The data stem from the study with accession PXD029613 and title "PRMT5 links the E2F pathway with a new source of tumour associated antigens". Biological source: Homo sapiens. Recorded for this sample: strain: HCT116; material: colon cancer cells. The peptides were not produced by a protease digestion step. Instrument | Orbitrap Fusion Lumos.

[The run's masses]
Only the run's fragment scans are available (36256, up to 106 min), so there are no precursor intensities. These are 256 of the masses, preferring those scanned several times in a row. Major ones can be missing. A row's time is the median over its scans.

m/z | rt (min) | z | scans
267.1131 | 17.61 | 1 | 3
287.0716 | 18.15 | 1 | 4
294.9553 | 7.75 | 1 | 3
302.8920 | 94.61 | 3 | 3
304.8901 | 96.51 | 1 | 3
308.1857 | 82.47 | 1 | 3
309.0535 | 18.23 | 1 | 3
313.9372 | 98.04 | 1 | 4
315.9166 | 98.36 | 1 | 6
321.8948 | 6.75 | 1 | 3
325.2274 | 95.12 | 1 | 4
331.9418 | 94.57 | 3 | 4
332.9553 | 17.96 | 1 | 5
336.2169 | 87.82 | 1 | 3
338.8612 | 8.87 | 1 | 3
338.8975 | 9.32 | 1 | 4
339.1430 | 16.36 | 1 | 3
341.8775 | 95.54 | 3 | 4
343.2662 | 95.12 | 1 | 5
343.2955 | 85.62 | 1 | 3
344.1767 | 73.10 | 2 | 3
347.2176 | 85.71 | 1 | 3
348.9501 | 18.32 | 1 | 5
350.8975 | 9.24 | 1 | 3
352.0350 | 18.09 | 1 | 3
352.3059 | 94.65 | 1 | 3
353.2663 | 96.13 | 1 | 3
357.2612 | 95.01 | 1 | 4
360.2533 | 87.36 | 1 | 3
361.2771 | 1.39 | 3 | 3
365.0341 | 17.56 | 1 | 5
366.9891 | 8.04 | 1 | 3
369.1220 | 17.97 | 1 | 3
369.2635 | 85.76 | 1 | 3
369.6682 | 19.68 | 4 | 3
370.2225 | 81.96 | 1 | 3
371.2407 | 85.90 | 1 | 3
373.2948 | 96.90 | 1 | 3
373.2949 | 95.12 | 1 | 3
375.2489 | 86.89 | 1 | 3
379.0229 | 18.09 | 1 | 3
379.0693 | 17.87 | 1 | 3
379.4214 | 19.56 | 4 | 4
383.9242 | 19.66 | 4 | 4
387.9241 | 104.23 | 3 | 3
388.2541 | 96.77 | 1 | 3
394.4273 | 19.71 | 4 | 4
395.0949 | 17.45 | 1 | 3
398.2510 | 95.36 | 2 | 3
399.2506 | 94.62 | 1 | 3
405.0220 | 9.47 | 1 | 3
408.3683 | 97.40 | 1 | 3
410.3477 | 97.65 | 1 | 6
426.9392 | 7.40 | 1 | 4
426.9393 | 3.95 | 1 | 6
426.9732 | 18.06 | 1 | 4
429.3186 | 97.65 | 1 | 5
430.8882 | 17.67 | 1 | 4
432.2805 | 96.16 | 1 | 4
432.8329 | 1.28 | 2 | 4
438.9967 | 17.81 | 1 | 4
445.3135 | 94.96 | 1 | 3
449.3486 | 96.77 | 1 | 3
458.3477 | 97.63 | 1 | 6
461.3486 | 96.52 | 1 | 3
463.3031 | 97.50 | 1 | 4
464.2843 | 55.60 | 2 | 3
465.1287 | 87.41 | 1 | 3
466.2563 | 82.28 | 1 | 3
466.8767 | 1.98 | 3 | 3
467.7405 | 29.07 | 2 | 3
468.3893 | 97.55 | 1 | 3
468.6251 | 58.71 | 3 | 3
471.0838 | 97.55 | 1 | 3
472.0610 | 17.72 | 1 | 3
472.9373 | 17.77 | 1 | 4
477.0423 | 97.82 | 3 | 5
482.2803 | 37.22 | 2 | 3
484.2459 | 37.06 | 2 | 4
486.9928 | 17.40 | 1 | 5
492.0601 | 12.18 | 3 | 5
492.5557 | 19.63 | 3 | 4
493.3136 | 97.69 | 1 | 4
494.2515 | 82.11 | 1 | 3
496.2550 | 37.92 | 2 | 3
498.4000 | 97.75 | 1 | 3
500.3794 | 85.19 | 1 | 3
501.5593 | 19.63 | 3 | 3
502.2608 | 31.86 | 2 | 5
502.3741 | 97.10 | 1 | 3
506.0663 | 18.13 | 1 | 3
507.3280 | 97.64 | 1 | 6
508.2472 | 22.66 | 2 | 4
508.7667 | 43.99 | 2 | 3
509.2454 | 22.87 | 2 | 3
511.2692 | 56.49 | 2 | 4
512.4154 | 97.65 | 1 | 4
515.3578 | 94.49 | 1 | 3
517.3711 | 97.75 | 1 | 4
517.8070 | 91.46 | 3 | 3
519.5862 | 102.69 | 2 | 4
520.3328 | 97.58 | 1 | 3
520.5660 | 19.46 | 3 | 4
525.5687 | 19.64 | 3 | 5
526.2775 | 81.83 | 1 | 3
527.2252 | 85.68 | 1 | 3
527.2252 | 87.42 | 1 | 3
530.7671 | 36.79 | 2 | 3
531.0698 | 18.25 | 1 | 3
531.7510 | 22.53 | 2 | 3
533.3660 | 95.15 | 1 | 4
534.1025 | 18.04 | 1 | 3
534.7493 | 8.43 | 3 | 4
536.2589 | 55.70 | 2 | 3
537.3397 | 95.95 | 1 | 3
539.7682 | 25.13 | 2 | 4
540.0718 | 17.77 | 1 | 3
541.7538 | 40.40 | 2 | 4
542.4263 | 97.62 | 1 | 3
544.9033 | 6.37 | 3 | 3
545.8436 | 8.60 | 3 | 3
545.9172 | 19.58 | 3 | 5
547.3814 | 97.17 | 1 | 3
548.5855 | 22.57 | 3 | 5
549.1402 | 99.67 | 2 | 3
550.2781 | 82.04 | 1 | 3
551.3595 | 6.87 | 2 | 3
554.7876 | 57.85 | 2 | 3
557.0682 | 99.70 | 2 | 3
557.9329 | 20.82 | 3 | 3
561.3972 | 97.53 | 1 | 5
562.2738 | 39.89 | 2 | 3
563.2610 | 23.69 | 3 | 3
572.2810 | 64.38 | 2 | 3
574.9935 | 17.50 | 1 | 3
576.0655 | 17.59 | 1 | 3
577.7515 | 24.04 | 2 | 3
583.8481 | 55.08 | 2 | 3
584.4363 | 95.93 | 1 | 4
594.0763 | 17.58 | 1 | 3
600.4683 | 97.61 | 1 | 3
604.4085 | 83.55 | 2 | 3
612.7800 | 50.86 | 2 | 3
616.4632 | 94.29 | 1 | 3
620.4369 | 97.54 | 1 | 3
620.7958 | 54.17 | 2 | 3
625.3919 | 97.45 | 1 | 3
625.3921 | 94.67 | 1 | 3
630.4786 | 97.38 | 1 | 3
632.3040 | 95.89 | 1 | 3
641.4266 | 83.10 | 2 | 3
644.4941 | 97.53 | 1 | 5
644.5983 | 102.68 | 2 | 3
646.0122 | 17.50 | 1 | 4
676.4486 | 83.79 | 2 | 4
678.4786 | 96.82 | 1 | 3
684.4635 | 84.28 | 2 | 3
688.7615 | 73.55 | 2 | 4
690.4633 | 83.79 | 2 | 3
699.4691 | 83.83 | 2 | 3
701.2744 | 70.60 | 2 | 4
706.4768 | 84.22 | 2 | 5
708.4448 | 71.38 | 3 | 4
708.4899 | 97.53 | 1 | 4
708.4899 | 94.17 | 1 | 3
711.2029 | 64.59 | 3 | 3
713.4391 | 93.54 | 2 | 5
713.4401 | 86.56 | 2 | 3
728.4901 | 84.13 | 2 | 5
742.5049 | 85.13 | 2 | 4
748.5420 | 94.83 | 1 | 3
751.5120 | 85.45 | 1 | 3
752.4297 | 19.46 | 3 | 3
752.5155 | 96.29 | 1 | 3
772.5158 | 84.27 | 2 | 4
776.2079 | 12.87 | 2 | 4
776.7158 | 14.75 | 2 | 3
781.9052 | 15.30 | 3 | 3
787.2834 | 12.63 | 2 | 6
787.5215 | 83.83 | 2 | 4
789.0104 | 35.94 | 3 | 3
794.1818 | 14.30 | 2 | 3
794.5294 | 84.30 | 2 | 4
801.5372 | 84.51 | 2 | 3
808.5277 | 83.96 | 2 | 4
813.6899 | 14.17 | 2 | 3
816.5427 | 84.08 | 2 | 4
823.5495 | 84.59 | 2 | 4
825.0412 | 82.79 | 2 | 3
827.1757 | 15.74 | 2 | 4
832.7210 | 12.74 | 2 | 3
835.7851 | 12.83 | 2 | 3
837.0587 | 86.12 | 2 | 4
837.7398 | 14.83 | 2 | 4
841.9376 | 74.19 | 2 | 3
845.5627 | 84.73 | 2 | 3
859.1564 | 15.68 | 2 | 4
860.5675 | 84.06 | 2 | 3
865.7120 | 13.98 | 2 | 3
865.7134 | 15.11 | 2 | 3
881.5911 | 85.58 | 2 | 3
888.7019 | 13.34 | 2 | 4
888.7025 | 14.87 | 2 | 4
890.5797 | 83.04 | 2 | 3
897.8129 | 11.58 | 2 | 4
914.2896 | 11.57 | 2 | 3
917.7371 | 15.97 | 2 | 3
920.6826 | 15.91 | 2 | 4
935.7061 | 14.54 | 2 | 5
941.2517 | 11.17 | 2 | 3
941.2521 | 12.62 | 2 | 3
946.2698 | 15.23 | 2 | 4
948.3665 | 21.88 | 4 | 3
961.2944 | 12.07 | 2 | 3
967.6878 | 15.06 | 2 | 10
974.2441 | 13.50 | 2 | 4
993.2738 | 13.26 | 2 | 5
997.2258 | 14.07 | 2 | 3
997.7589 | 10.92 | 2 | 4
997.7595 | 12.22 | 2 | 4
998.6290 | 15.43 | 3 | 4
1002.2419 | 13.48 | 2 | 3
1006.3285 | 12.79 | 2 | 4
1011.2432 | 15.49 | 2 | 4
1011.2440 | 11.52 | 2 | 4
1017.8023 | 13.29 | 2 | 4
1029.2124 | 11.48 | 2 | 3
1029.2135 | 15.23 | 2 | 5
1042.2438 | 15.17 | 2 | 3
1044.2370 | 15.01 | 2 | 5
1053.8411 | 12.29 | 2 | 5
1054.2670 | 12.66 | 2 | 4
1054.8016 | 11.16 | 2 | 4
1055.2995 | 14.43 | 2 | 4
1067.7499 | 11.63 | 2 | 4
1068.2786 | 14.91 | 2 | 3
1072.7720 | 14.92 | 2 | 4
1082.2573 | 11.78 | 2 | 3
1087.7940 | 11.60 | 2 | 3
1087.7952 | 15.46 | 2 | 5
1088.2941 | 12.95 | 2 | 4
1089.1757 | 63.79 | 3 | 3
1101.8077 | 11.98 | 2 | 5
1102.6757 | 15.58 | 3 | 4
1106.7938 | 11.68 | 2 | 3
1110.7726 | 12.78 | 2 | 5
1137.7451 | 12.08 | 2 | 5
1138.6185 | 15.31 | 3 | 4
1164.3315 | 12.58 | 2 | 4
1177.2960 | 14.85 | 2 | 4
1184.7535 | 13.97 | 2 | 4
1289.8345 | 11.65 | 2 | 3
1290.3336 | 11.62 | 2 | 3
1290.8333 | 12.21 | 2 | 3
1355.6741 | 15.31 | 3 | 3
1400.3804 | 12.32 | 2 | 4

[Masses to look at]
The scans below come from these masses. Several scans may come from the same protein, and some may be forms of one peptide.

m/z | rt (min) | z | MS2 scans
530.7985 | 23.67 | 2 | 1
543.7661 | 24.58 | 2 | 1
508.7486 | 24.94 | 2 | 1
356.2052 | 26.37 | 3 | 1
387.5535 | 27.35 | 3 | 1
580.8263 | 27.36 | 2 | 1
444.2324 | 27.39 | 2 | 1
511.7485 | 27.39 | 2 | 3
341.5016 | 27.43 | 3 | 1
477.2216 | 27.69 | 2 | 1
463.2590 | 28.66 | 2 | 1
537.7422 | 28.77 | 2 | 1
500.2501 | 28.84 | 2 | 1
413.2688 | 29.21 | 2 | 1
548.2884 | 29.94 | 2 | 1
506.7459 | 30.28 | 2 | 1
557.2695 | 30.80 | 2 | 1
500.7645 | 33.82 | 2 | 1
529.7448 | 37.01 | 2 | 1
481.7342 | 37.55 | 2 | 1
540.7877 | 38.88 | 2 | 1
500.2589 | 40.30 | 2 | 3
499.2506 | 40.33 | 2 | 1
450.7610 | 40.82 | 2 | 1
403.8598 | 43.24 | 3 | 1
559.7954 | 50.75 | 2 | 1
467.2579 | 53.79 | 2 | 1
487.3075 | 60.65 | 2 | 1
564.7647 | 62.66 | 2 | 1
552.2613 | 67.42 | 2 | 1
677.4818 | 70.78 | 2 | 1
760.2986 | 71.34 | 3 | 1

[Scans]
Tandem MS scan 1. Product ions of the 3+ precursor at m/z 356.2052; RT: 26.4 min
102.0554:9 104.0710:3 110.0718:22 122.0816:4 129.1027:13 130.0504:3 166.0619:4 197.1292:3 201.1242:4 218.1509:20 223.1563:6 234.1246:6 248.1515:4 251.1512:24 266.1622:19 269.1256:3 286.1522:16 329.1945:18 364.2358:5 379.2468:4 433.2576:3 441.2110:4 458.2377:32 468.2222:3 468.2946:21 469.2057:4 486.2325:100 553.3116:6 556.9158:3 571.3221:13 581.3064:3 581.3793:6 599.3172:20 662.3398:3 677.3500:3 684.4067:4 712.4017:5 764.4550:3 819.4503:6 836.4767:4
Assignment: REAEILHKA - near certain
Source protein: Receptor-interacting serine/threonine-protein kinase 2 (RIPK2, O43353)
Marked peaks:
* 102.0554 = E immonium
* 110.0718 = H immonium
* 201.1242 = y2-NH3
* 218.1509 = y2
* 223.1563 = internal LH-CO
* 251.1512 = internal LH
* 266.1622 = internal HK
* 269.1256 = b2-NH3
* 286.1522 = b2
* 329.1945 = a3
* 364.2358 = internal ILH
* 379.2468 = internal LHK
* 458.2377 = a4
* 468.2222 = b4-H2O
* 468.2946 = y4
* 469.2057 = b4-NH3
* 486.2325 = b4
* 571.3221 = a5
* 581.3064 = b5-H2O
* 581.3793 = y5
* 599.3172 = b5
* 684.4067 = a6
* 712.4017 = b6

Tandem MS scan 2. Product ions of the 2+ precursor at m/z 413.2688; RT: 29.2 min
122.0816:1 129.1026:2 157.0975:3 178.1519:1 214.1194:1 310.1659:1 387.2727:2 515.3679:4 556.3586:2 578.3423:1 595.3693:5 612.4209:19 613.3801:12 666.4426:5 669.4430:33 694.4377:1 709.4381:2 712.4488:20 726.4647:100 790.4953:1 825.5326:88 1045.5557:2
Assignment: VGGPKRVL - near certain
Source protein: Aurora kinase A (AURKA, O14965)
Marked peaks:
* 129.1026 = a2
* 157.0975 = b2
* 214.1194 = b3
* 387.2727 = y3
* 515.3679 = y4
* 578.3423 = b6-NH3
* 595.3693 = b6
* 612.4209 = y5
* 666.4426 = a7
* 669.4430 = y6
* 694.4377 = b7
* 709.4381 = y7-NH3
* 726.4647 = y7
* 825.5326 = prec

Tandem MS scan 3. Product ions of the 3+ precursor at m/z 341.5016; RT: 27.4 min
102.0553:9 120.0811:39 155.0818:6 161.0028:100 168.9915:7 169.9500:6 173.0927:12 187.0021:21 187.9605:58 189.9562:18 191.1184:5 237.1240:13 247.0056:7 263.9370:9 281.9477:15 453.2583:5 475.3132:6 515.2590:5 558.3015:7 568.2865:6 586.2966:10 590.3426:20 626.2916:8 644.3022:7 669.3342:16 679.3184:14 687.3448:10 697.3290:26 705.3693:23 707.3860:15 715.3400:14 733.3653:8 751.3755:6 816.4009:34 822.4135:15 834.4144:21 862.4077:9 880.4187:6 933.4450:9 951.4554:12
Assignment: AEDDRKAFA - near certain
Source protein: Uncharacterized protein KIAA1671 (KIAA1671, Q9BY89)
Marked peaks:
* 102.0553 = E immonium
* 120.0811 = F immonium
* 173.0927 = a2
* 237.1240 = y2
* 515.2590 = internal DDRK
* 687.3448 = a6
* 697.3290 = b6-H2O
* 707.3860 = y6
* 715.3400 = b6
* 822.4135 = y7
* 933.4450 = b8
* 951.4554 = y8

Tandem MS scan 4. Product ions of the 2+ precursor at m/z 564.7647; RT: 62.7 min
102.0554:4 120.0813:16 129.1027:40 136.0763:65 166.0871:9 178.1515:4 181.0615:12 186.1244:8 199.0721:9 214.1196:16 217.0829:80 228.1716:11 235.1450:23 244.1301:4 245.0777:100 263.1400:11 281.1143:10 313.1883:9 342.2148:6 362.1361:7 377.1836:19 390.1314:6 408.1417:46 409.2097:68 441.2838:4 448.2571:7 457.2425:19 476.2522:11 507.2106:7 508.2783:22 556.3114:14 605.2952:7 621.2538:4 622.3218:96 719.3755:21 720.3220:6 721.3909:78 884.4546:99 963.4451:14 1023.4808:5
Assignment: DEYVNVKDF - near certain
Source protein: Programmed cell death 6-interacting protein (PDCD6IP, Q8WUM4)
Marked peaks:
* 102.0554 = E immonium
* 120.0813 = F immonium
* 136.0763 = Y immonium
* 166.0871 = y1
* 186.1244 = internal VN-CO
* 214.1196 = internal VN
* 217.0829 = a2
* 228.1716 = internal VK
* 235.1450 = internal YV-CO
* 244.1301 = internal KD
* 245.0777 = b2
* 263.1400 = internal YV
* 281.1143 = y2
* 313.1883 = internal VNV
* 342.2148 = internal NVK
* 377.1836 = internal YVN
* 390.1314 = b3-H2O
* 408.1417 = b3
* 409.2097 = y3
* 441.2838 = internal VNVK
* 457.2425 = internal NVKD
* 476.2522 = internal YVNV
* 507.2106 = b4
* 508.2783 = y4
* 605.2952 = y5-NH3
* 621.2538 = b5
* 622.3218 = y5
* 720.3220 = b6
* 721.3909 = y6
* 884.4546 = y7
* 963.4451 = b8

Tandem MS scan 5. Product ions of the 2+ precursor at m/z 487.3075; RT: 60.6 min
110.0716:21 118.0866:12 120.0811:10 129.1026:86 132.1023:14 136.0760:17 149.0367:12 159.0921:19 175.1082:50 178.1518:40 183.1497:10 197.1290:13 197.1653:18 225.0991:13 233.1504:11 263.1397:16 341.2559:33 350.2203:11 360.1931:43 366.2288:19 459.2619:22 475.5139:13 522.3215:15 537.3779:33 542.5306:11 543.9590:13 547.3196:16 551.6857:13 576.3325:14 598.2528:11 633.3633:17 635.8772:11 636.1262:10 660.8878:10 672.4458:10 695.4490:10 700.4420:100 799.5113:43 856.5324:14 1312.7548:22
Assignment: KVIPVYVGV - near certain
Source protein: Krev interaction trapped protein 1 (KRIT1, O00522)
Marked peaks:
* 118.0866 = y1
* 136.0760 = Y immonium
* 175.1082 = y2
* 341.2559 = b3
* 360.1931 = internal PVY
* 459.2619 = internal PVYV
* 537.3779 = b5
* 633.3633 = y6
* 672.4458 = a6
* 700.4420 = b6
* 799.5113 = b7
* 856.5324 = b8

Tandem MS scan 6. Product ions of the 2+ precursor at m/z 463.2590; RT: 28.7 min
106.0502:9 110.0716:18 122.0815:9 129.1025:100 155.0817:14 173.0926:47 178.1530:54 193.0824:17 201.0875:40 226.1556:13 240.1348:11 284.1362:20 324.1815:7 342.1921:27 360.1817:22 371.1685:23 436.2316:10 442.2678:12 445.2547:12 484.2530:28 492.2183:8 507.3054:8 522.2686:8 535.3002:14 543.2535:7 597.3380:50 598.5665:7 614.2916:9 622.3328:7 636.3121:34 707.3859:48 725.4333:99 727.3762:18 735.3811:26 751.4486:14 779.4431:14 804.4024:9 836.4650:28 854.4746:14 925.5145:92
Assignment: AEKLLSHGA - near certain
Source protein: Ankyrin repeat domain-containing protein 20B (ANKRD20A8P, Q5CZ79) (or a close relative)
Marked peaks:
* 110.0716 = H immonium
* 173.0926 = a2
* 201.0875 = b2
* 284.1362 = y3
* 371.1685 = y4
* 442.2678 = b4
* 484.2530 = y5
* 597.3380 = y6
* 725.4333 = y7
* 751.4486 = a7
* 779.4431 = b7
* 836.4650 = b8
* 854.4746 = y8
* 925.5145 = prec
Apparently also in the isolation window: AEIAHNVSS, charge 2, m/z 464.23; its peaks: y1 106.0502, y2 193.0824, b5 522.2686, y5 543.2535, y6 614.2916, b6 636.3121, y7 727.3762, b7 735.3811

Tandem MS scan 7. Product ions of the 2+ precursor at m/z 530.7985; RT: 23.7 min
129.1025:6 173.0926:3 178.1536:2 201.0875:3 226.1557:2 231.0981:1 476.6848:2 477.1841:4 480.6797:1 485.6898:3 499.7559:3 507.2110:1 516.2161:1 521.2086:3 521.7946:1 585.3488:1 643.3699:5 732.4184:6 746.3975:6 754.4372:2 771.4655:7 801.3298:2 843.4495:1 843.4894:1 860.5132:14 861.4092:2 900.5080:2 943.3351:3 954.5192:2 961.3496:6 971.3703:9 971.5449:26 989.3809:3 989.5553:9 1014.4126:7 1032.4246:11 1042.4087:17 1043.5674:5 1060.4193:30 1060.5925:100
Assignment: AEKFRNPKA - near certain
Source protein: Caspase recruitment domain-containing protein 19 (CARD19, Q96LW7)
Marked peaks:
* 173.0926 = a2
* 201.0875 = b2
* 521.7946 = prec-H2O(2+)
* 585.3488 = y5
* 732.4184 = y6
* 746.3975 = b6
* 843.4495 = b7
* 843.4894 = y7-NH3
* 860.5132 = y7
* 954.5192 = b8-NH3
* 971.5449 = b8
* 989.5553 = y8
* 1060.5925 = prec

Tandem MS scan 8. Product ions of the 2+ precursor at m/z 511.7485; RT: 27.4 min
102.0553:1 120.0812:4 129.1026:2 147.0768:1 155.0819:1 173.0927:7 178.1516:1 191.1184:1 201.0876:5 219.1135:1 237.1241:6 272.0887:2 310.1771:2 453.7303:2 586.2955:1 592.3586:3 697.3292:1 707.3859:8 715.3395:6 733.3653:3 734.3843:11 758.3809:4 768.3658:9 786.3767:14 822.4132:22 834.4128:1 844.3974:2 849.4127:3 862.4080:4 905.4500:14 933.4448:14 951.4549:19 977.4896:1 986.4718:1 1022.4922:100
The same neutral mass as scan 3, at another charge and at about the same time. Shared peaks include scan 3's b6, b8, y2, y6, y7 and y8.
Assignment: AEDDRKAFA - near certain
Source protein: Uncharacterized protein KIAA1671 (KIAA1671, Q9BY89)
Marked peaks:
* 102.0553 = E immonium
* 120.0812 = F immonium
* 173.0927 = a2
* 201.0876 = b2
* 219.1135 = y2-H2O
* 237.1241 = y2
* 592.3586 = y5
* 697.3292 = b6-H2O
* 707.3859 = y6
* 715.3395 = b6
* 758.3809 = a7
* 768.3658 = b7-H2O
* 786.3767 = b7
* 822.4132 = y7
* 905.4500 = a8
* 933.4448 = b8
* 951.4549 = y8
* 1022.4922 = prec

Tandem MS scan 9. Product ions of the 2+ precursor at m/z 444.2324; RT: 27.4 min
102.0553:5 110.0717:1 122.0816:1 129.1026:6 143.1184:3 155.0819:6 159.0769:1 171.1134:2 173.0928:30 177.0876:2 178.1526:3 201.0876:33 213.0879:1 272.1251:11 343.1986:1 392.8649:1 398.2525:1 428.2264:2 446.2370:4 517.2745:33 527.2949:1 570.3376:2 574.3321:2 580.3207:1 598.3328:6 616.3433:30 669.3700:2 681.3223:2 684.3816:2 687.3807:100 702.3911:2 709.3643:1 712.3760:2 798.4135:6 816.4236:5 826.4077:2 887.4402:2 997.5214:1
Assignment: AEAVARAEA - near certain
Source protein: Latent-transforming growth factor beta-binding protein 4 (LTBP4, Q8N2S1)
Marked peaks:
* 102.0553 = E immonium
* 143.1184 = internal AV-CO
* 171.1134 = internal AV
* 173.0928 = a2
* 201.0876 = b2
* 272.1251 = b3
* 398.2525 = internal AVAR
* 428.2264 = y4-H2O
* 446.2370 = y4
* 517.2745 = y5
* 570.3376 = a6
* 580.3207 = b6-H2O
* 598.3328 = b6
* 616.3433 = y6
* 669.3700 = b7
* 687.3807 = y7
* 798.4135 = b8
* 816.4236 = y8

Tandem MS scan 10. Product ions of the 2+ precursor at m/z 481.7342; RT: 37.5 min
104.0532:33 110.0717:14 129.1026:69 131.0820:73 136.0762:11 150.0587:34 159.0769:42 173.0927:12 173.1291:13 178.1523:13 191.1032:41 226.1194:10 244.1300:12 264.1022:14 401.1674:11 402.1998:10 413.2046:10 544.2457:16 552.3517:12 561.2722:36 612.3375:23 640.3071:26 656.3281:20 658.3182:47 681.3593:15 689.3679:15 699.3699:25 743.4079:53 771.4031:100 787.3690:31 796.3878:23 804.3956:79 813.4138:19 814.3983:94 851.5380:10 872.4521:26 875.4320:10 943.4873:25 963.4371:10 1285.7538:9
Assignment: SADKPLSNM - near certain
Source protein: Poly [ADP-ribose] polymerase 1 (PARP1, P09874)
Marked peaks:
* 104.0532 = M immonium
* 131.0820 = a2
* 150.0587 = y1
* 159.0769 = b2
* 244.1300 = internal DK
* 264.1022 = y2
* 402.1998 = b4
* 544.2457 = y5-NH3
* 561.2722 = y5
* 612.3375 = b6
* 681.3593 = b7-H2O
* 689.3679 = y6
* 699.3699 = b7
* 787.3690 = y7-NH3
* 796.3878 = b8-NH3
* 804.3956 = y7
* 813.4138 = b8
* 875.4320 = y8

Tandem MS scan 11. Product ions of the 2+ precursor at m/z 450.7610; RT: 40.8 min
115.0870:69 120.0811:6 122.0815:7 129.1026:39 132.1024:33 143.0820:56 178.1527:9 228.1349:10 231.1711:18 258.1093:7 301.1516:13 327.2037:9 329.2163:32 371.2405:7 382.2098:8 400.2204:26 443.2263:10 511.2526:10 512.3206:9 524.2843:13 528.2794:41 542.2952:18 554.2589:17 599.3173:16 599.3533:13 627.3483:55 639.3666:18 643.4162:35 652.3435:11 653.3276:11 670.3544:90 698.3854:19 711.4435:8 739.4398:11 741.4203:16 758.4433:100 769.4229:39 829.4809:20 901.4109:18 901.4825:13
Assignment: AADGKVQVL - near certain
Source protein: Complement factor D (CFD, P00746)
Marked peaks:
* 115.0870 = a2
* 132.1024 = y1
* 143.0820 = b2
* 228.1349 = internal VQ
* 231.1711 = y2
* 258.1093 = b3
* 301.1516 = internal DGK
* 327.2037 = internal VQV
* 400.2204 = internal DGKV
* 443.2263 = b5
* 524.2843 = b6-H2O
* 542.2952 = b6
* 643.4162 = y6
* 652.3435 = b7-H2O
* 653.3276 = b7-NH3
* 670.3544 = b7
* 741.4203 = y7-NH3
* 758.4433 = y7
* 769.4229 = b8
* 829.4809 = y8

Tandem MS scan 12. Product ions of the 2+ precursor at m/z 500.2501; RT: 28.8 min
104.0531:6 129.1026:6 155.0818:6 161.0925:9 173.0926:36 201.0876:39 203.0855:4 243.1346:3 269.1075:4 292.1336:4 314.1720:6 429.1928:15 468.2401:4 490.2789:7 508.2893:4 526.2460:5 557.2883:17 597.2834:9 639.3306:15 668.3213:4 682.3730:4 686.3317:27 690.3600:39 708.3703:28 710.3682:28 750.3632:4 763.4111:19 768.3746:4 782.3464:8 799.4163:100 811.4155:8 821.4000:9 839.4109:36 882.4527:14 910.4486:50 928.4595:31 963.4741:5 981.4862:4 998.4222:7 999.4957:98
Assignment: AELEKHMAA - near certain
Source protein: Ribosome-binding protein 1 (RRBP1, Q9P2E9)
Marked peaks:
* 104.0531 = M immonium
* 161.0925 = y2
* 173.0926 = a2
* 201.0876 = b2
* 203.0855 = internal MA
* 243.1346 = internal EL
* 269.1075 = internal HM
* 292.1336 = y3
* 314.1720 = b3
* 429.1928 = y4
* 468.2401 = internal KHMA
* 508.2893 = internal LEKH
* 526.2460 = internal EKHM
* 557.2883 = y5
* 668.3213 = y6-H2O
* 686.3317 = y6
* 690.3600 = b6-H2O
* 708.3703 = b6
* 799.4163 = y7
* 811.4155 = a7
* 821.4000 = b7-H2O
* 839.4109 = b7
* 882.4527 = a8
* 910.4486 = b8
* 928.4595 = y8
* 999.4957 = prec

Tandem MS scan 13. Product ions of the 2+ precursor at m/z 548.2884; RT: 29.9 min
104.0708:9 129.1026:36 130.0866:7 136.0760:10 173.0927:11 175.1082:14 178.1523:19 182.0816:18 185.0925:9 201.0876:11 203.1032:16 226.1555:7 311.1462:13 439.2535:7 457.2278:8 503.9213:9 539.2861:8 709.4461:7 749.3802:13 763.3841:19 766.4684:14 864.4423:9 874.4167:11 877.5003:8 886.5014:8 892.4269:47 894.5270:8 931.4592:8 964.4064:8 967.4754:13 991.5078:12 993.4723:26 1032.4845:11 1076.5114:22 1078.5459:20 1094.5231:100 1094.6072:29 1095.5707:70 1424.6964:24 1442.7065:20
Assignment: KEEKLSQAY - very likely
Source protein: Protein LSM12 (LSM12, Q3MHD2)
Marked peaks:
* 136.0760 = Y immonium
* 182.0816 = y1
* 539.2861 = prec-H2O(2+)
* 967.4754 = y8
* 1095.5707 = prec

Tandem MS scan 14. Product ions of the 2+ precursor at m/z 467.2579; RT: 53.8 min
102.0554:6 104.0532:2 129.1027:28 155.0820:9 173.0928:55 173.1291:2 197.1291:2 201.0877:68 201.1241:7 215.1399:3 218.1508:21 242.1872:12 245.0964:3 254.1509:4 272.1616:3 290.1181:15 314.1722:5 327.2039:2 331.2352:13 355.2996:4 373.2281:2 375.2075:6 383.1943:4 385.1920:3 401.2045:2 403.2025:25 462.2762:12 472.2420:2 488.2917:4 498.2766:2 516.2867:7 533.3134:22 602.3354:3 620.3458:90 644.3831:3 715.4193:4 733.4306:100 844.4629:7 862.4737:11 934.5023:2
Assignment: AEISAMLKA - near certain
Source protein: Ribonucleases P/MRP protein subunit POP1 (POP1, Q99575)
Marked peaks:
* 102.0554 = E immonium
* 104.0532 = M immonium
* 173.0928 = a2
* 201.0877 = b2
* 201.1241 = y2-NH3
* 218.1508 = y2
* 242.1872 = internal LK
* 254.1509 = internal ISA-H2O
* 272.1616 = internal ISA
* 290.1181 = internal SAM
* 314.1722 = b3
* 331.2352 = y3
* 373.2281 = internal MLK
* 383.1943 = b4-H2O
* 401.2045 = b4
* 403.2025 = internal ISAM
* 462.2762 = y4
* 472.2420 = b5
* 516.2867 = y5-NH3
* 533.3134 = y5
* 602.3354 = y6-H2O
* 620.3458 = y6
* 715.4193 = y7-H2O
* 733.4306 = y7
* 844.4629 = b8
* 862.4737 = y8

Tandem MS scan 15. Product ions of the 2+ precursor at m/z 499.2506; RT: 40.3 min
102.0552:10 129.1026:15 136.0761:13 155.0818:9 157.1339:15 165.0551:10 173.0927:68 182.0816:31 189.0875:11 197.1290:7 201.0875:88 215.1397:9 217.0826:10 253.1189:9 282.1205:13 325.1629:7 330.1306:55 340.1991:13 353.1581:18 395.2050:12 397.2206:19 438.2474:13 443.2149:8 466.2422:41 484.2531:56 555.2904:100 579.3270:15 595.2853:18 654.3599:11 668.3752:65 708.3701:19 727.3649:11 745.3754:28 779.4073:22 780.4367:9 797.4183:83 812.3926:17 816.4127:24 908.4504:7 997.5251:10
Assignment: AEELASGHLA - near certain
Source protein: GPI-anchor transamidase component PIGS (PIGS, Q96S52)
Marked peaks:
* 102.0552 = E immonium
* 173.0927 = a2
* 201.0875 = b2
* 282.1205 = internal SGH
* 330.1306 = b3
* 340.1991 = y3
* 353.1581 = internal ASGH
* 395.2050 = internal SGHL
* 397.2206 = y4
* 443.2149 = b4
* 466.2422 = y5-H2O
* 484.2531 = y5
* 555.2904 = y6
* 668.3752 = y7
* 779.4073 = y8-H2O
* 797.4183 = y8
* 908.4504 = b9

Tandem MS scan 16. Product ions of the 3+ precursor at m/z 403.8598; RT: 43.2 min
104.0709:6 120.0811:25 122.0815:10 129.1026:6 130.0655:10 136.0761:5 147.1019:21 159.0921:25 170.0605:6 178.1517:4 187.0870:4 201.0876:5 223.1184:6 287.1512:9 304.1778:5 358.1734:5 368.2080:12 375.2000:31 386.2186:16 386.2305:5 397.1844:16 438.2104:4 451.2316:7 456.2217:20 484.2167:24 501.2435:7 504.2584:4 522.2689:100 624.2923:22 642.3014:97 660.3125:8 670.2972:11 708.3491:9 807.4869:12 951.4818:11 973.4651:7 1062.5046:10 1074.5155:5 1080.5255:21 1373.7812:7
Assignment: EERSWFREA - near certain
Source protein: TGF-beta receptor type-1 (TGFBR1, P36897) (or a close relative)
Marked peaks:
* 120.0811 = F immonium
* 159.0921 = W immonium
* 201.0876 = y2-H2O
* 304.1778 = internal FR
* 358.1734 = y3-NH3
* 375.2000 = y3
* 397.1844 = b3-H2O
* 484.2167 = b4-H2O
* 504.2584 = y4-H2O
* 522.2689 = y4
* 670.2972 = b5-H2O
* 708.3491 = y5
* 951.4818 = y7
* 973.4651 = b7-H2O
* 1080.5255 = y8

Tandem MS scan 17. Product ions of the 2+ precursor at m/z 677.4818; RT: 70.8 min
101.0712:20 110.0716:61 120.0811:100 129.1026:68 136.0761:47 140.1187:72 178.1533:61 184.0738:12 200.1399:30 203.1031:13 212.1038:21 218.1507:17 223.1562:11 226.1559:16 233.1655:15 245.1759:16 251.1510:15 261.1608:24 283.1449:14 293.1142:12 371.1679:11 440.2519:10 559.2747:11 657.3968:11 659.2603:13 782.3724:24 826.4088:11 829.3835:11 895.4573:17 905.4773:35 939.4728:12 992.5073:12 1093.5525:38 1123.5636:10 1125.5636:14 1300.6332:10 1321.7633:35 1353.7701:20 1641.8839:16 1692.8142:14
Assignment: no confident match

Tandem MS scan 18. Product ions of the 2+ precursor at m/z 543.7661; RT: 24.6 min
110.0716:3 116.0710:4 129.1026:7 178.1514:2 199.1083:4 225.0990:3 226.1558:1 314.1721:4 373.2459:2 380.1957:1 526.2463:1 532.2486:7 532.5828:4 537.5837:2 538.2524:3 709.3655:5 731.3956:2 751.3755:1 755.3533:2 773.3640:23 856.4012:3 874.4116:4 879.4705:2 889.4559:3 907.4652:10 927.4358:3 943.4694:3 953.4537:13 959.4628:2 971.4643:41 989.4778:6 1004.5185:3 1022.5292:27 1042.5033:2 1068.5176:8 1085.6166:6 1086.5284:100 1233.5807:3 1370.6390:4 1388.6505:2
Assignment: REM(+15.99)KPDPTP - very likely
Source protein: Activating signal cointegrator 1 complex subunit 2 (ASCC2, Q9H1I8)
Marked peaks:
* 116.0710 = y1
* 199.1083 = y2-H2O
* 314.1721 = y3
* 709.3655 = b6-CH4SO
* 755.3533 = b6-H2O
* 773.3640 = b6
* 907.4652 = b8-CH4SO
* 943.4694 = a8
* 953.4537 = b8-H2O
* 971.4643 = b8
* 1086.5284 = prec

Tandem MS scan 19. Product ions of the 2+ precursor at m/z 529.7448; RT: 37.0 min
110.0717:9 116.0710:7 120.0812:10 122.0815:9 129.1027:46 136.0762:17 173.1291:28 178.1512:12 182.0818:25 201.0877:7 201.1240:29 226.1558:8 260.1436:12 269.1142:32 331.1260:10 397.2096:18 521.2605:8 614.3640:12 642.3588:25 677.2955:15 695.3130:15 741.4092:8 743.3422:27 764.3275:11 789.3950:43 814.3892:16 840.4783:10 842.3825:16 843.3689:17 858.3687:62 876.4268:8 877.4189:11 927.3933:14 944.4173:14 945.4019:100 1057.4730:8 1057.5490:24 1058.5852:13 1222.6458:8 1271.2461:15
Assignment: LSDSQMKSY - near certain
Source protein: General transcription factor 3C polypeptide 1 (GTF3C1, Q12789)
Marked peaks:
* 136.0762 = Y immonium
* 173.1291 = a2
* 182.0818 = y1
* 201.1240 = b2
* 260.1436 = internal MK
* 269.1142 = y2
* 331.1260 = internal DSQ
* 397.2096 = y3
* 743.3422 = y6
* 858.3687 = y7
* 877.4189 = b8
* 927.3933 = y8-H2O
* 945.4019 = y8

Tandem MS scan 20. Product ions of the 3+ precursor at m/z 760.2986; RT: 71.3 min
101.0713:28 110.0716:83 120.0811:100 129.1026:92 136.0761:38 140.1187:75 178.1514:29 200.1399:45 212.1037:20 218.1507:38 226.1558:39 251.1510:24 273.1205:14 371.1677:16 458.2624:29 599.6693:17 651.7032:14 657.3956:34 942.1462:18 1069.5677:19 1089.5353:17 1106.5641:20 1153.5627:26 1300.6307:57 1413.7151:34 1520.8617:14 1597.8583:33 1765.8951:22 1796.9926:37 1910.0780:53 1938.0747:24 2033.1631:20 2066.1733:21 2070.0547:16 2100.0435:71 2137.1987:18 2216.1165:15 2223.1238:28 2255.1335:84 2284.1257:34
Assignment: unassigned

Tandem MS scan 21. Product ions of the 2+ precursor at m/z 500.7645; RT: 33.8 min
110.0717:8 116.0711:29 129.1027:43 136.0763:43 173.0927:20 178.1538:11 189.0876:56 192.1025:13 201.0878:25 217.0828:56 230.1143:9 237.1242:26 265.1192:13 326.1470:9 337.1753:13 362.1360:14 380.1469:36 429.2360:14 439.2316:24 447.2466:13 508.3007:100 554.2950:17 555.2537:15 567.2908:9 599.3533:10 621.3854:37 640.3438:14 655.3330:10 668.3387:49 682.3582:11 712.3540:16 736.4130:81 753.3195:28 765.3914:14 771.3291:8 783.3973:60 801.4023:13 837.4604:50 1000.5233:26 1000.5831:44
Assignment: YTDLPVRH - near certain
Source protein: Activating signal cointegrator 1 complex subunit 3 (ASCC3, Q8N3C0)
Marked peaks:
* 110.0717 = H immonium
* 136.0763 = Y immonium
* 237.1242 = a2
* 265.1192 = b2
* 362.1360 = b3-H2O
* 380.1469 = b3
* 508.3007 = y4
* 621.3854 = y5
* 736.4130 = y6
* 837.4604 = y7
* 1000.5233 = prec

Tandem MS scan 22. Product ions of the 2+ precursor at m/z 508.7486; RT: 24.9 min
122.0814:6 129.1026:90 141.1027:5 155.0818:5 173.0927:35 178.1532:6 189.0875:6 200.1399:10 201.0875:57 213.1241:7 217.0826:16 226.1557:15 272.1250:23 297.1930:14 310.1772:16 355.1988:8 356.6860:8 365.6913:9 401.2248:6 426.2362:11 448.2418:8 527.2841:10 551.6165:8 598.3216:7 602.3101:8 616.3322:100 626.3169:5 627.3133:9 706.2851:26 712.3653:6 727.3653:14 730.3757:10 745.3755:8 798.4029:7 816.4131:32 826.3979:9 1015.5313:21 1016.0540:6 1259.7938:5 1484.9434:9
Assignment: AEAEPAKETA - near certain
Source protein: Unconventional myosin-XVB (MYO15B, Q96JP2)
Marked peaks:
* 173.0927 = a2
* 200.1399 = internal AK
* 201.0875 = b2
* 272.1250 = b3
* 297.1930 = internal PAK
* 426.2362 = internal EPAK
* 448.2418 = y4
* 527.2841 = internal PAKET
* 598.3216 = y6-H2O
* 616.3322 = y6
* 727.3653 = y7-H2O
* 745.3755 = y7
* 798.4029 = y8-H2O
* 816.4131 = y8
* 826.3979 = b8

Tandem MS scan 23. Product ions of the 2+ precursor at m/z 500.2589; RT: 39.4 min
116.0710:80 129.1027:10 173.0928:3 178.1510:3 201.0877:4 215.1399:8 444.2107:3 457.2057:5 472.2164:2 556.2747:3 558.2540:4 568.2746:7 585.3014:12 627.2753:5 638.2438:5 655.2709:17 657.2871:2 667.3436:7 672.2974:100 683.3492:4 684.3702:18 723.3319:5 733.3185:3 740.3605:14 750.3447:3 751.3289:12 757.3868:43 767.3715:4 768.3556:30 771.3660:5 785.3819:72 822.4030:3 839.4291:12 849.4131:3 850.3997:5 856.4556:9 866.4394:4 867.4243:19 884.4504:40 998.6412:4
Assignment: AEKDNNLVP - near certain
Source protein: Anaphase-promoting complex subunit 15 (ANAPC15, P60006)
Marked peaks:
* 116.0710 = y1
* 173.0928 = a2
* 201.0877 = b2
* 215.1399 = y2
* 444.2107 = b4
* 457.2057 = internal DNNL
* 472.2164 = internal KDNN
* 558.2540 = b5
* 655.2709 = b6-NH3
* 672.2974 = b6
* 757.3868 = a7
* 767.3715 = b7-H2O
* 768.3556 = b7-NH3
* 785.3819 = b7
* 856.4556 = a8
* 866.4394 = b8-H2O
* 867.4243 = b8-NH3
* 884.4504 = b8

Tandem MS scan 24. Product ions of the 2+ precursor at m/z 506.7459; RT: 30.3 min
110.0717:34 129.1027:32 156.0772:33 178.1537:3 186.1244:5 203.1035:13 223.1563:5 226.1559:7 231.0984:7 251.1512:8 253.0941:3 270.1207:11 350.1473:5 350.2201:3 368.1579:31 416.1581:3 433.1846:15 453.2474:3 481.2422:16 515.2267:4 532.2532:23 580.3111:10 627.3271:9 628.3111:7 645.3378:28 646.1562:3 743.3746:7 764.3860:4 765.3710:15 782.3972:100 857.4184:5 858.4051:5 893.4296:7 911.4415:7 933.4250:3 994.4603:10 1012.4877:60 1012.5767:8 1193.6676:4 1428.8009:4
Assignment: TEHLVYNH - near certain
Source protein: Kunitz-type protease inhibitor 1 (SPINT1, O43278)
Marked peaks:
* 110.0717 = H immonium
* 156.0772 = y1
* 203.1035 = a2
* 223.1563 = internal HL-CO
* 231.0984 = b2
* 251.1512 = internal HL
* 253.0941 = y2-NH3
* 270.1207 = y2
* 350.1473 = b3-H2O
* 350.2201 = internal HLV
* 368.1579 = b3
* 416.1581 = y3-NH3
* 433.1846 = y3
* 453.2474 = a4
* 481.2422 = b4
* 515.2267 = y4-NH3
* 532.2532 = y4
* 580.3111 = b5
* 628.3111 = y5-NH3
* 645.3378 = y5
* 743.3746 = b6
* 765.3710 = y6-NH3
* 782.3972 = y6
* 857.4184 = b7
* 893.4296 = y7-H2O
* 911.4415 = y7
* 1012.4877 = prec

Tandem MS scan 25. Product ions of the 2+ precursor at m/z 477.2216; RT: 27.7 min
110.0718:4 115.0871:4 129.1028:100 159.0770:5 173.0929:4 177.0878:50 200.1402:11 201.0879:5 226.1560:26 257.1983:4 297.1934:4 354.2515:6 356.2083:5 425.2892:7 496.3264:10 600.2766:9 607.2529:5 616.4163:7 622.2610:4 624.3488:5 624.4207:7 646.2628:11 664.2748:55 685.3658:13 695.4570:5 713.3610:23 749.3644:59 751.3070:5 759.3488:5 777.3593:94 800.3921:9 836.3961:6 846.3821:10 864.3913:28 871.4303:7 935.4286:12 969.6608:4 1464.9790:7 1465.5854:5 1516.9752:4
Assignment: SERM(+15.99)SGLSA - near certain
Source protein: Genetic suppressor element 1 (GSE1, Q14687)
Marked peaks:
* 159.0770 = y2-H2O
* 177.0878 = y2
* 600.2766 = b6-CH4SO
* 607.2529 = b5
* 646.2628 = b6-H2O
* 664.2748 = b6
* 713.3610 = b7-CH4SO
* 749.3644 = a7
* 759.3488 = b7-H2O
* 777.3593 = b7
* 800.3921 = b8-CH4SO
* 836.3961 = a8
* 846.3821 = b8-H2O
* 864.3913 = b8

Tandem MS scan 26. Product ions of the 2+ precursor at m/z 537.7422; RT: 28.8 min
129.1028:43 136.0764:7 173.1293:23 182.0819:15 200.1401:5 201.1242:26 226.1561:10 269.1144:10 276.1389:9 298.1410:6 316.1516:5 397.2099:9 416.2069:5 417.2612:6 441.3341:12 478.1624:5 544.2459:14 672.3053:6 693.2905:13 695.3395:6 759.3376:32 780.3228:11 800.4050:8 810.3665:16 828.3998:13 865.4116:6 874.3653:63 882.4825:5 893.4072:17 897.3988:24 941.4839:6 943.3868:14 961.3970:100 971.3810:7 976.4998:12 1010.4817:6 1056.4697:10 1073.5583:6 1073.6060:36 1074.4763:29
Against scan 19, this peptide measures about 15.99 Da heavier. The peaks in common include scan 19's b2, y1, y2 and y3. Shifted by that mass: that scan's b8 to 893.4072, y6 to 759.3376, y7 to 874.3653, y8 to 961.3970.
Assignment: LSDSQM(+15.99)KSY - near certain
Source protein: General transcription factor 3C polypeptide 1 (GTF3C1, Q12789)
Marked peaks:
* 136.0764 = Y immonium
* 173.1293 = a2
* 182.0819 = y1
* 201.1242 = b2
* 269.1144 = y2
* 276.1389 = internal M(+15.99)K
* 298.1410 = b3-H2O
* 316.1516 = b3
* 397.2099 = y3
* 478.1624 = internal DSQM(+15.99)
* 544.2459 = y4
* 672.3053 = y5
* 695.3395 = y6-CH4SO
* 759.3376 = y6
* 810.3665 = y7-CH4SO
* 865.4116 = a8
* 874.3653 = y7
* 893.4072 = b8
* 897.3988 = y8-CH4SO
* 943.3868 = y8-H2O
* 961.3970 = y8
* 1074.4763 = prec

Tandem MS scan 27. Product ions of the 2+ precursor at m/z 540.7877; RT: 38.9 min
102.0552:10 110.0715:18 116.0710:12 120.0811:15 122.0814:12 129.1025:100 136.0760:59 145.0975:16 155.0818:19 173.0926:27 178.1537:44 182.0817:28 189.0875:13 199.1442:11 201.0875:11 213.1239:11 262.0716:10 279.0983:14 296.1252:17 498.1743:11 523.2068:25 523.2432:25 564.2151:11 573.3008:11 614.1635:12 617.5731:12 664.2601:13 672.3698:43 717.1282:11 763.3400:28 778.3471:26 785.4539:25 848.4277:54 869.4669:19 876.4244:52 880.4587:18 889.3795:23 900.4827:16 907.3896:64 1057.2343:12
Assignment: STQKQVLNY - near certain
Source protein: DNA-directed RNA polymerase I subunit RPA2 (POLR1B, Q9H9Y6)
Marked peaks:
* 136.0760 = Y immonium
* 182.0817 = y1
* 189.0875 = b2
* 279.0983 = y2-NH3
* 296.1252 = y2
* 573.3008 = b5
* 672.3698 = b6
* 785.4539 = b7

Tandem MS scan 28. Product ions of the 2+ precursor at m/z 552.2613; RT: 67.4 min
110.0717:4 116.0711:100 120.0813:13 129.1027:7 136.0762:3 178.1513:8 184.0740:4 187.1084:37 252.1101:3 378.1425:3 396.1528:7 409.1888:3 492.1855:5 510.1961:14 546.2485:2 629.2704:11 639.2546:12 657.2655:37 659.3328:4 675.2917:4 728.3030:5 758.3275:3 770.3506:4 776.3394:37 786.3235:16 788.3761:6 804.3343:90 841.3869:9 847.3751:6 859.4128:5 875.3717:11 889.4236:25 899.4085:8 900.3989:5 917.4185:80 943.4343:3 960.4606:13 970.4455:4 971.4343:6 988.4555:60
Assignment: EEHNFFLAP - near certain
Source protein: Nibrin (NBN, O60934)
Marked peaks:
* 110.0717 = H immonium
* 116.0711 = y1
* 120.0813 = F immonium
* 187.1084 = y2
* 252.1101 = internal HN
* 378.1425 = b3-H2O
* 396.1528 = b3
* 409.1888 = internal NFF
* 492.1855 = b4-H2O
* 510.1961 = b4
* 546.2485 = internal HNFF
* 629.2704 = a5
* 639.2546 = b5-H2O
* 657.2655 = b5
* 776.3394 = a6
* 786.3235 = b6-H2O
* 804.3343 = b6
* 889.4236 = a7
* 899.4085 = b7-H2O
* 900.3989 = b7-NH3
* 917.4185 = b7
* 960.4606 = a8
* 970.4455 = b8-H2O
* 971.4343 = b8-NH3
* 988.4555 = b8

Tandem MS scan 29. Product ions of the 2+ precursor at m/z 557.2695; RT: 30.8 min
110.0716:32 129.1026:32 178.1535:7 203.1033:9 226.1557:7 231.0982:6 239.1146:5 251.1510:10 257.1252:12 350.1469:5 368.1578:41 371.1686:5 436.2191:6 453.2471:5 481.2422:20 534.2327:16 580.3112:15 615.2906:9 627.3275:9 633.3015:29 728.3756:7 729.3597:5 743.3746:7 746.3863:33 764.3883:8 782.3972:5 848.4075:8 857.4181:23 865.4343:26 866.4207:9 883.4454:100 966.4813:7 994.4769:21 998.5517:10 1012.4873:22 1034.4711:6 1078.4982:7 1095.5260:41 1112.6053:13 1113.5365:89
Against scan 24, the neutral mass is about 101.05 Da heavier. The peaks in common include that scan's b2, b3, b4, b5, b6 and b7. Moved by the same mass: scan 24's y1 to 257.1252 (y2 here), y2 to 371.1686 (y3 here), y3 to 534.2327 (y4 here), y4 to 633.3015 (y5 here), y5 to 746.3863 (y6 here).
Assignment: TEHLVYNHT - near certain
Source protein: Kunitz-type protease inhibitor 1 (SPINT1, O43278)
Marked peaks:
* 110.0716 = H immonium
* 203.1033 = a2
* 231.0982 = b2
* 239.1146 = y2-H2O
* 251.1510 = internal HL
* 257.1252 = y2
* 350.1469 = b3-H2O
* 368.1578 = b3
* 371.1686 = y3
* 453.2471 = a4
* 481.2422 = b4
* 534.2327 = y4
* 580.3112 = b5
* 615.2906 = y5-H2O
* 633.3015 = y5
* 728.3756 = y6-H2O
* 729.3597 = y6-NH3
* 743.3746 = b6
* 746.3863 = y6
* 857.4181 = b7
* 865.4343 = y7-H2O
* 866.4207 = y7-NH3
* 883.4454 = y7
* 966.4813 = a8
* 994.4769 = b8
* 1012.4873 = y8
* 1113.5365 = prec

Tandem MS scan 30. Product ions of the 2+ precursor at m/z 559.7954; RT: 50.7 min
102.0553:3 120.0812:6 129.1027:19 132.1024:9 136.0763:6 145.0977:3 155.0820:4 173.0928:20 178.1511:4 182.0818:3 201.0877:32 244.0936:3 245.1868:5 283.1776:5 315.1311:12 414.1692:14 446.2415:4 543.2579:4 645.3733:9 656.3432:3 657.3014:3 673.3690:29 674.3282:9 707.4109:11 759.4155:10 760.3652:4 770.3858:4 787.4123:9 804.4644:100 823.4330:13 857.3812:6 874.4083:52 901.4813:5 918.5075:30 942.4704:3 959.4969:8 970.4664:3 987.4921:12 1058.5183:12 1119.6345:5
Assignment: AENPGKYNIL - near certain
Source protein: Heterogeneous nuclear ribonucleoprotein U (HNRNPU, Q00839)
Marked peaks:
* 102.0553 = E immonium
* 132.1024 = y1
* 136.0763 = Y immonium
* 155.0820 = internal PG
* 173.0928 = a2
* 201.0877 = b2
* 244.0936 = internal EN
* 245.1868 = y2
* 283.1776 = internal PGK
* 315.1311 = b3
* 446.2415 = internal PGKY
* 673.3690 = internal PGKYNI
* 707.4109 = y6
* 760.3652 = b7
* 804.4644 = y7
* 857.3812 = b8-NH3
* 874.4083 = b8
* 901.4813 = y8-NH3
* 918.5075 = y8
* 959.4969 = a9
* 970.4664 = b9-NH3
* 987.4921 = b9

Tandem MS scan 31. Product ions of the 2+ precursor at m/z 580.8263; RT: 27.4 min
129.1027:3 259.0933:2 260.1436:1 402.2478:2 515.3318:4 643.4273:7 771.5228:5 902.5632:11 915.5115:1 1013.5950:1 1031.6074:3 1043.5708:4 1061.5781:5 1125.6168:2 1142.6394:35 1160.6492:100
Assignment: EEMKKIRQV - near certain
Source protein: CCR4-NOT transcription complex subunit 7 (CNOT7, Q9UIV1)
Marked peaks:
* 259.0933 = b2
* 402.2478 = y3
* 515.3318 = y4
* 643.4273 = y5
* 771.5228 = y6
* 902.5632 = y7
* 915.5115 = b7
* 1013.5950 = y8-H2O
* 1031.6074 = y8
* 1043.5708 = b8
* 1160.6492 = prec

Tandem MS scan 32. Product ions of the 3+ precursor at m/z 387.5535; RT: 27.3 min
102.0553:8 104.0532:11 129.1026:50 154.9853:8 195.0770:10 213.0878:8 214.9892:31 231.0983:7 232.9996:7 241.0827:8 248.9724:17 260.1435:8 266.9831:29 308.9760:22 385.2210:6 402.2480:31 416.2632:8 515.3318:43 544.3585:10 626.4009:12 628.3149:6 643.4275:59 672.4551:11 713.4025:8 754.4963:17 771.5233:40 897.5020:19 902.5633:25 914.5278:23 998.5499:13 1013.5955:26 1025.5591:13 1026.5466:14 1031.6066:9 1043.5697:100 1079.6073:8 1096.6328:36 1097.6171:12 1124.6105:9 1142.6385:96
The same neutral mass as scan 31, at another charge and at about the same time. Recurring here: scan 31's b8, y3, y4, y5, y6, y7 and y8.
Assignment: EEMKKIRQV - near certain
Source protein: CCR4-NOT transcription complex subunit 7 (CNOT7, Q9UIV1)
Marked peaks:
* 102.0553 = a1
* 104.0532 = M immonium
* 231.0983 = a2
* 241.0827 = b2-H2O
* 260.1435 = internal MK
* 385.2210 = y3-NH3
* 402.2480 = y3
* 515.3318 = y4
* 626.4009 = y5-NH3
* 628.3149 = b5-H2O
* 643.4275 = y5
* 754.4963 = y6-NH3
* 771.5233 = y6
* 897.5020 = b7-H2O
* 902.5633 = y7
* 1013.5955 = y8-H2O
* 1025.5591 = b8-H2O
* 1026.5466 = b8-NH3
* 1031.6066 = y8
* 1043.5697 = b8

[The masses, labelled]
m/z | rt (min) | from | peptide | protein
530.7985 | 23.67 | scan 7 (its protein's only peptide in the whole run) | AEKFRNPKA | CARD19 (rests on one peptide)
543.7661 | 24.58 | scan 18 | REM(+15.99)KPDPTP | ASCC2
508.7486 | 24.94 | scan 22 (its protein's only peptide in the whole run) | AEAEPAKETA | MYO15B (rests on one peptide)
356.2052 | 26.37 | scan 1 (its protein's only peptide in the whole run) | REAEILHKA | RIPK2 (rests on one peptide)
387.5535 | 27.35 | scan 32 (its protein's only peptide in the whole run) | EEMKKIRQV | CNOT7 (rests on one peptide)
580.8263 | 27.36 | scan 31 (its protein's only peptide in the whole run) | EEMKKIRQV | CNOT7 (rests on one peptide)
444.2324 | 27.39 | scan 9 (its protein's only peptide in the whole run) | AEAVARAEA | LTBP4 (rests on one peptide)
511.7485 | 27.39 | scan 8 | AEDDRKAFA | KIAA1671
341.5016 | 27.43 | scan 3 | AEDDRKAFA | KIAA1671
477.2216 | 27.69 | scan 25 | SERM(+15.99)SGLSA | GSE1
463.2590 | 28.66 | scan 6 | AEKLLSHGA | ANKRD20A8P (or a close relative)
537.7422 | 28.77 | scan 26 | LSDSQM(+15.99)KSY | GTF3C1
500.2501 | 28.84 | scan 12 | AELEKHMAA | RRBP1
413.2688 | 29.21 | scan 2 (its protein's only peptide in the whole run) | VGGPKRVL | AURKA (rests on one peptide)
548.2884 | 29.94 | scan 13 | KEEKLSQAY | LSM12
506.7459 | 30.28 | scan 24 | TEHLVYNH | SPINT1
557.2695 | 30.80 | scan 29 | TEHLVYNHT | SPINT1
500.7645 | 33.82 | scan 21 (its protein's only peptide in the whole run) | YTDLPVRH | ASCC3 (rests on one peptide)
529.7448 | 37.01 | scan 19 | LSDSQMKSY | GTF3C1
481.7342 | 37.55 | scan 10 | SADKPLSNM | PARP1
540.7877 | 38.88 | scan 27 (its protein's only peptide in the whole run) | STQKQVLNY | POLR1B (rests on one peptide)
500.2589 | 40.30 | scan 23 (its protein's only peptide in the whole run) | AEKDNNLVP | ANAPC15 (rests on one peptide)
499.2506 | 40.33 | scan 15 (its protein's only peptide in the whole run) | AEELASGHLA | PIGS (rests on one peptide)
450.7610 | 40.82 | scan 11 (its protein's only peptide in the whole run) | AADGKVQVL | CFD (rests on one peptide)
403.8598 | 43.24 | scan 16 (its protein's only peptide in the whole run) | EERSWFREA | TGFBR1 (or a close relative) (rests on one peptide)
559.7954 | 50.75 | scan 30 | AENPGKYNIL | HNRNPU
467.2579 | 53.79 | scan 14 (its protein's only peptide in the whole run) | AEISAMLKA | POP1 (rests on one peptide)
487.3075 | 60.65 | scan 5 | KVIPVYVGV | KRIT1
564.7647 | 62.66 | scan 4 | DEYVNVKDF | PDCD6IP
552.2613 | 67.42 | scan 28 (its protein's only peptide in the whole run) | EEHNFFLAP | NBN (rests on one peptide)
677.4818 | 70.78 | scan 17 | no label | -
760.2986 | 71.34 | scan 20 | no label | -

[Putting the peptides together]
- Scans 24 and 29: 2 peptides of Kunitz-type protease inhibitor 1 (SPINT1, O43278). These scans cover residues 517-525 of its 529 residues.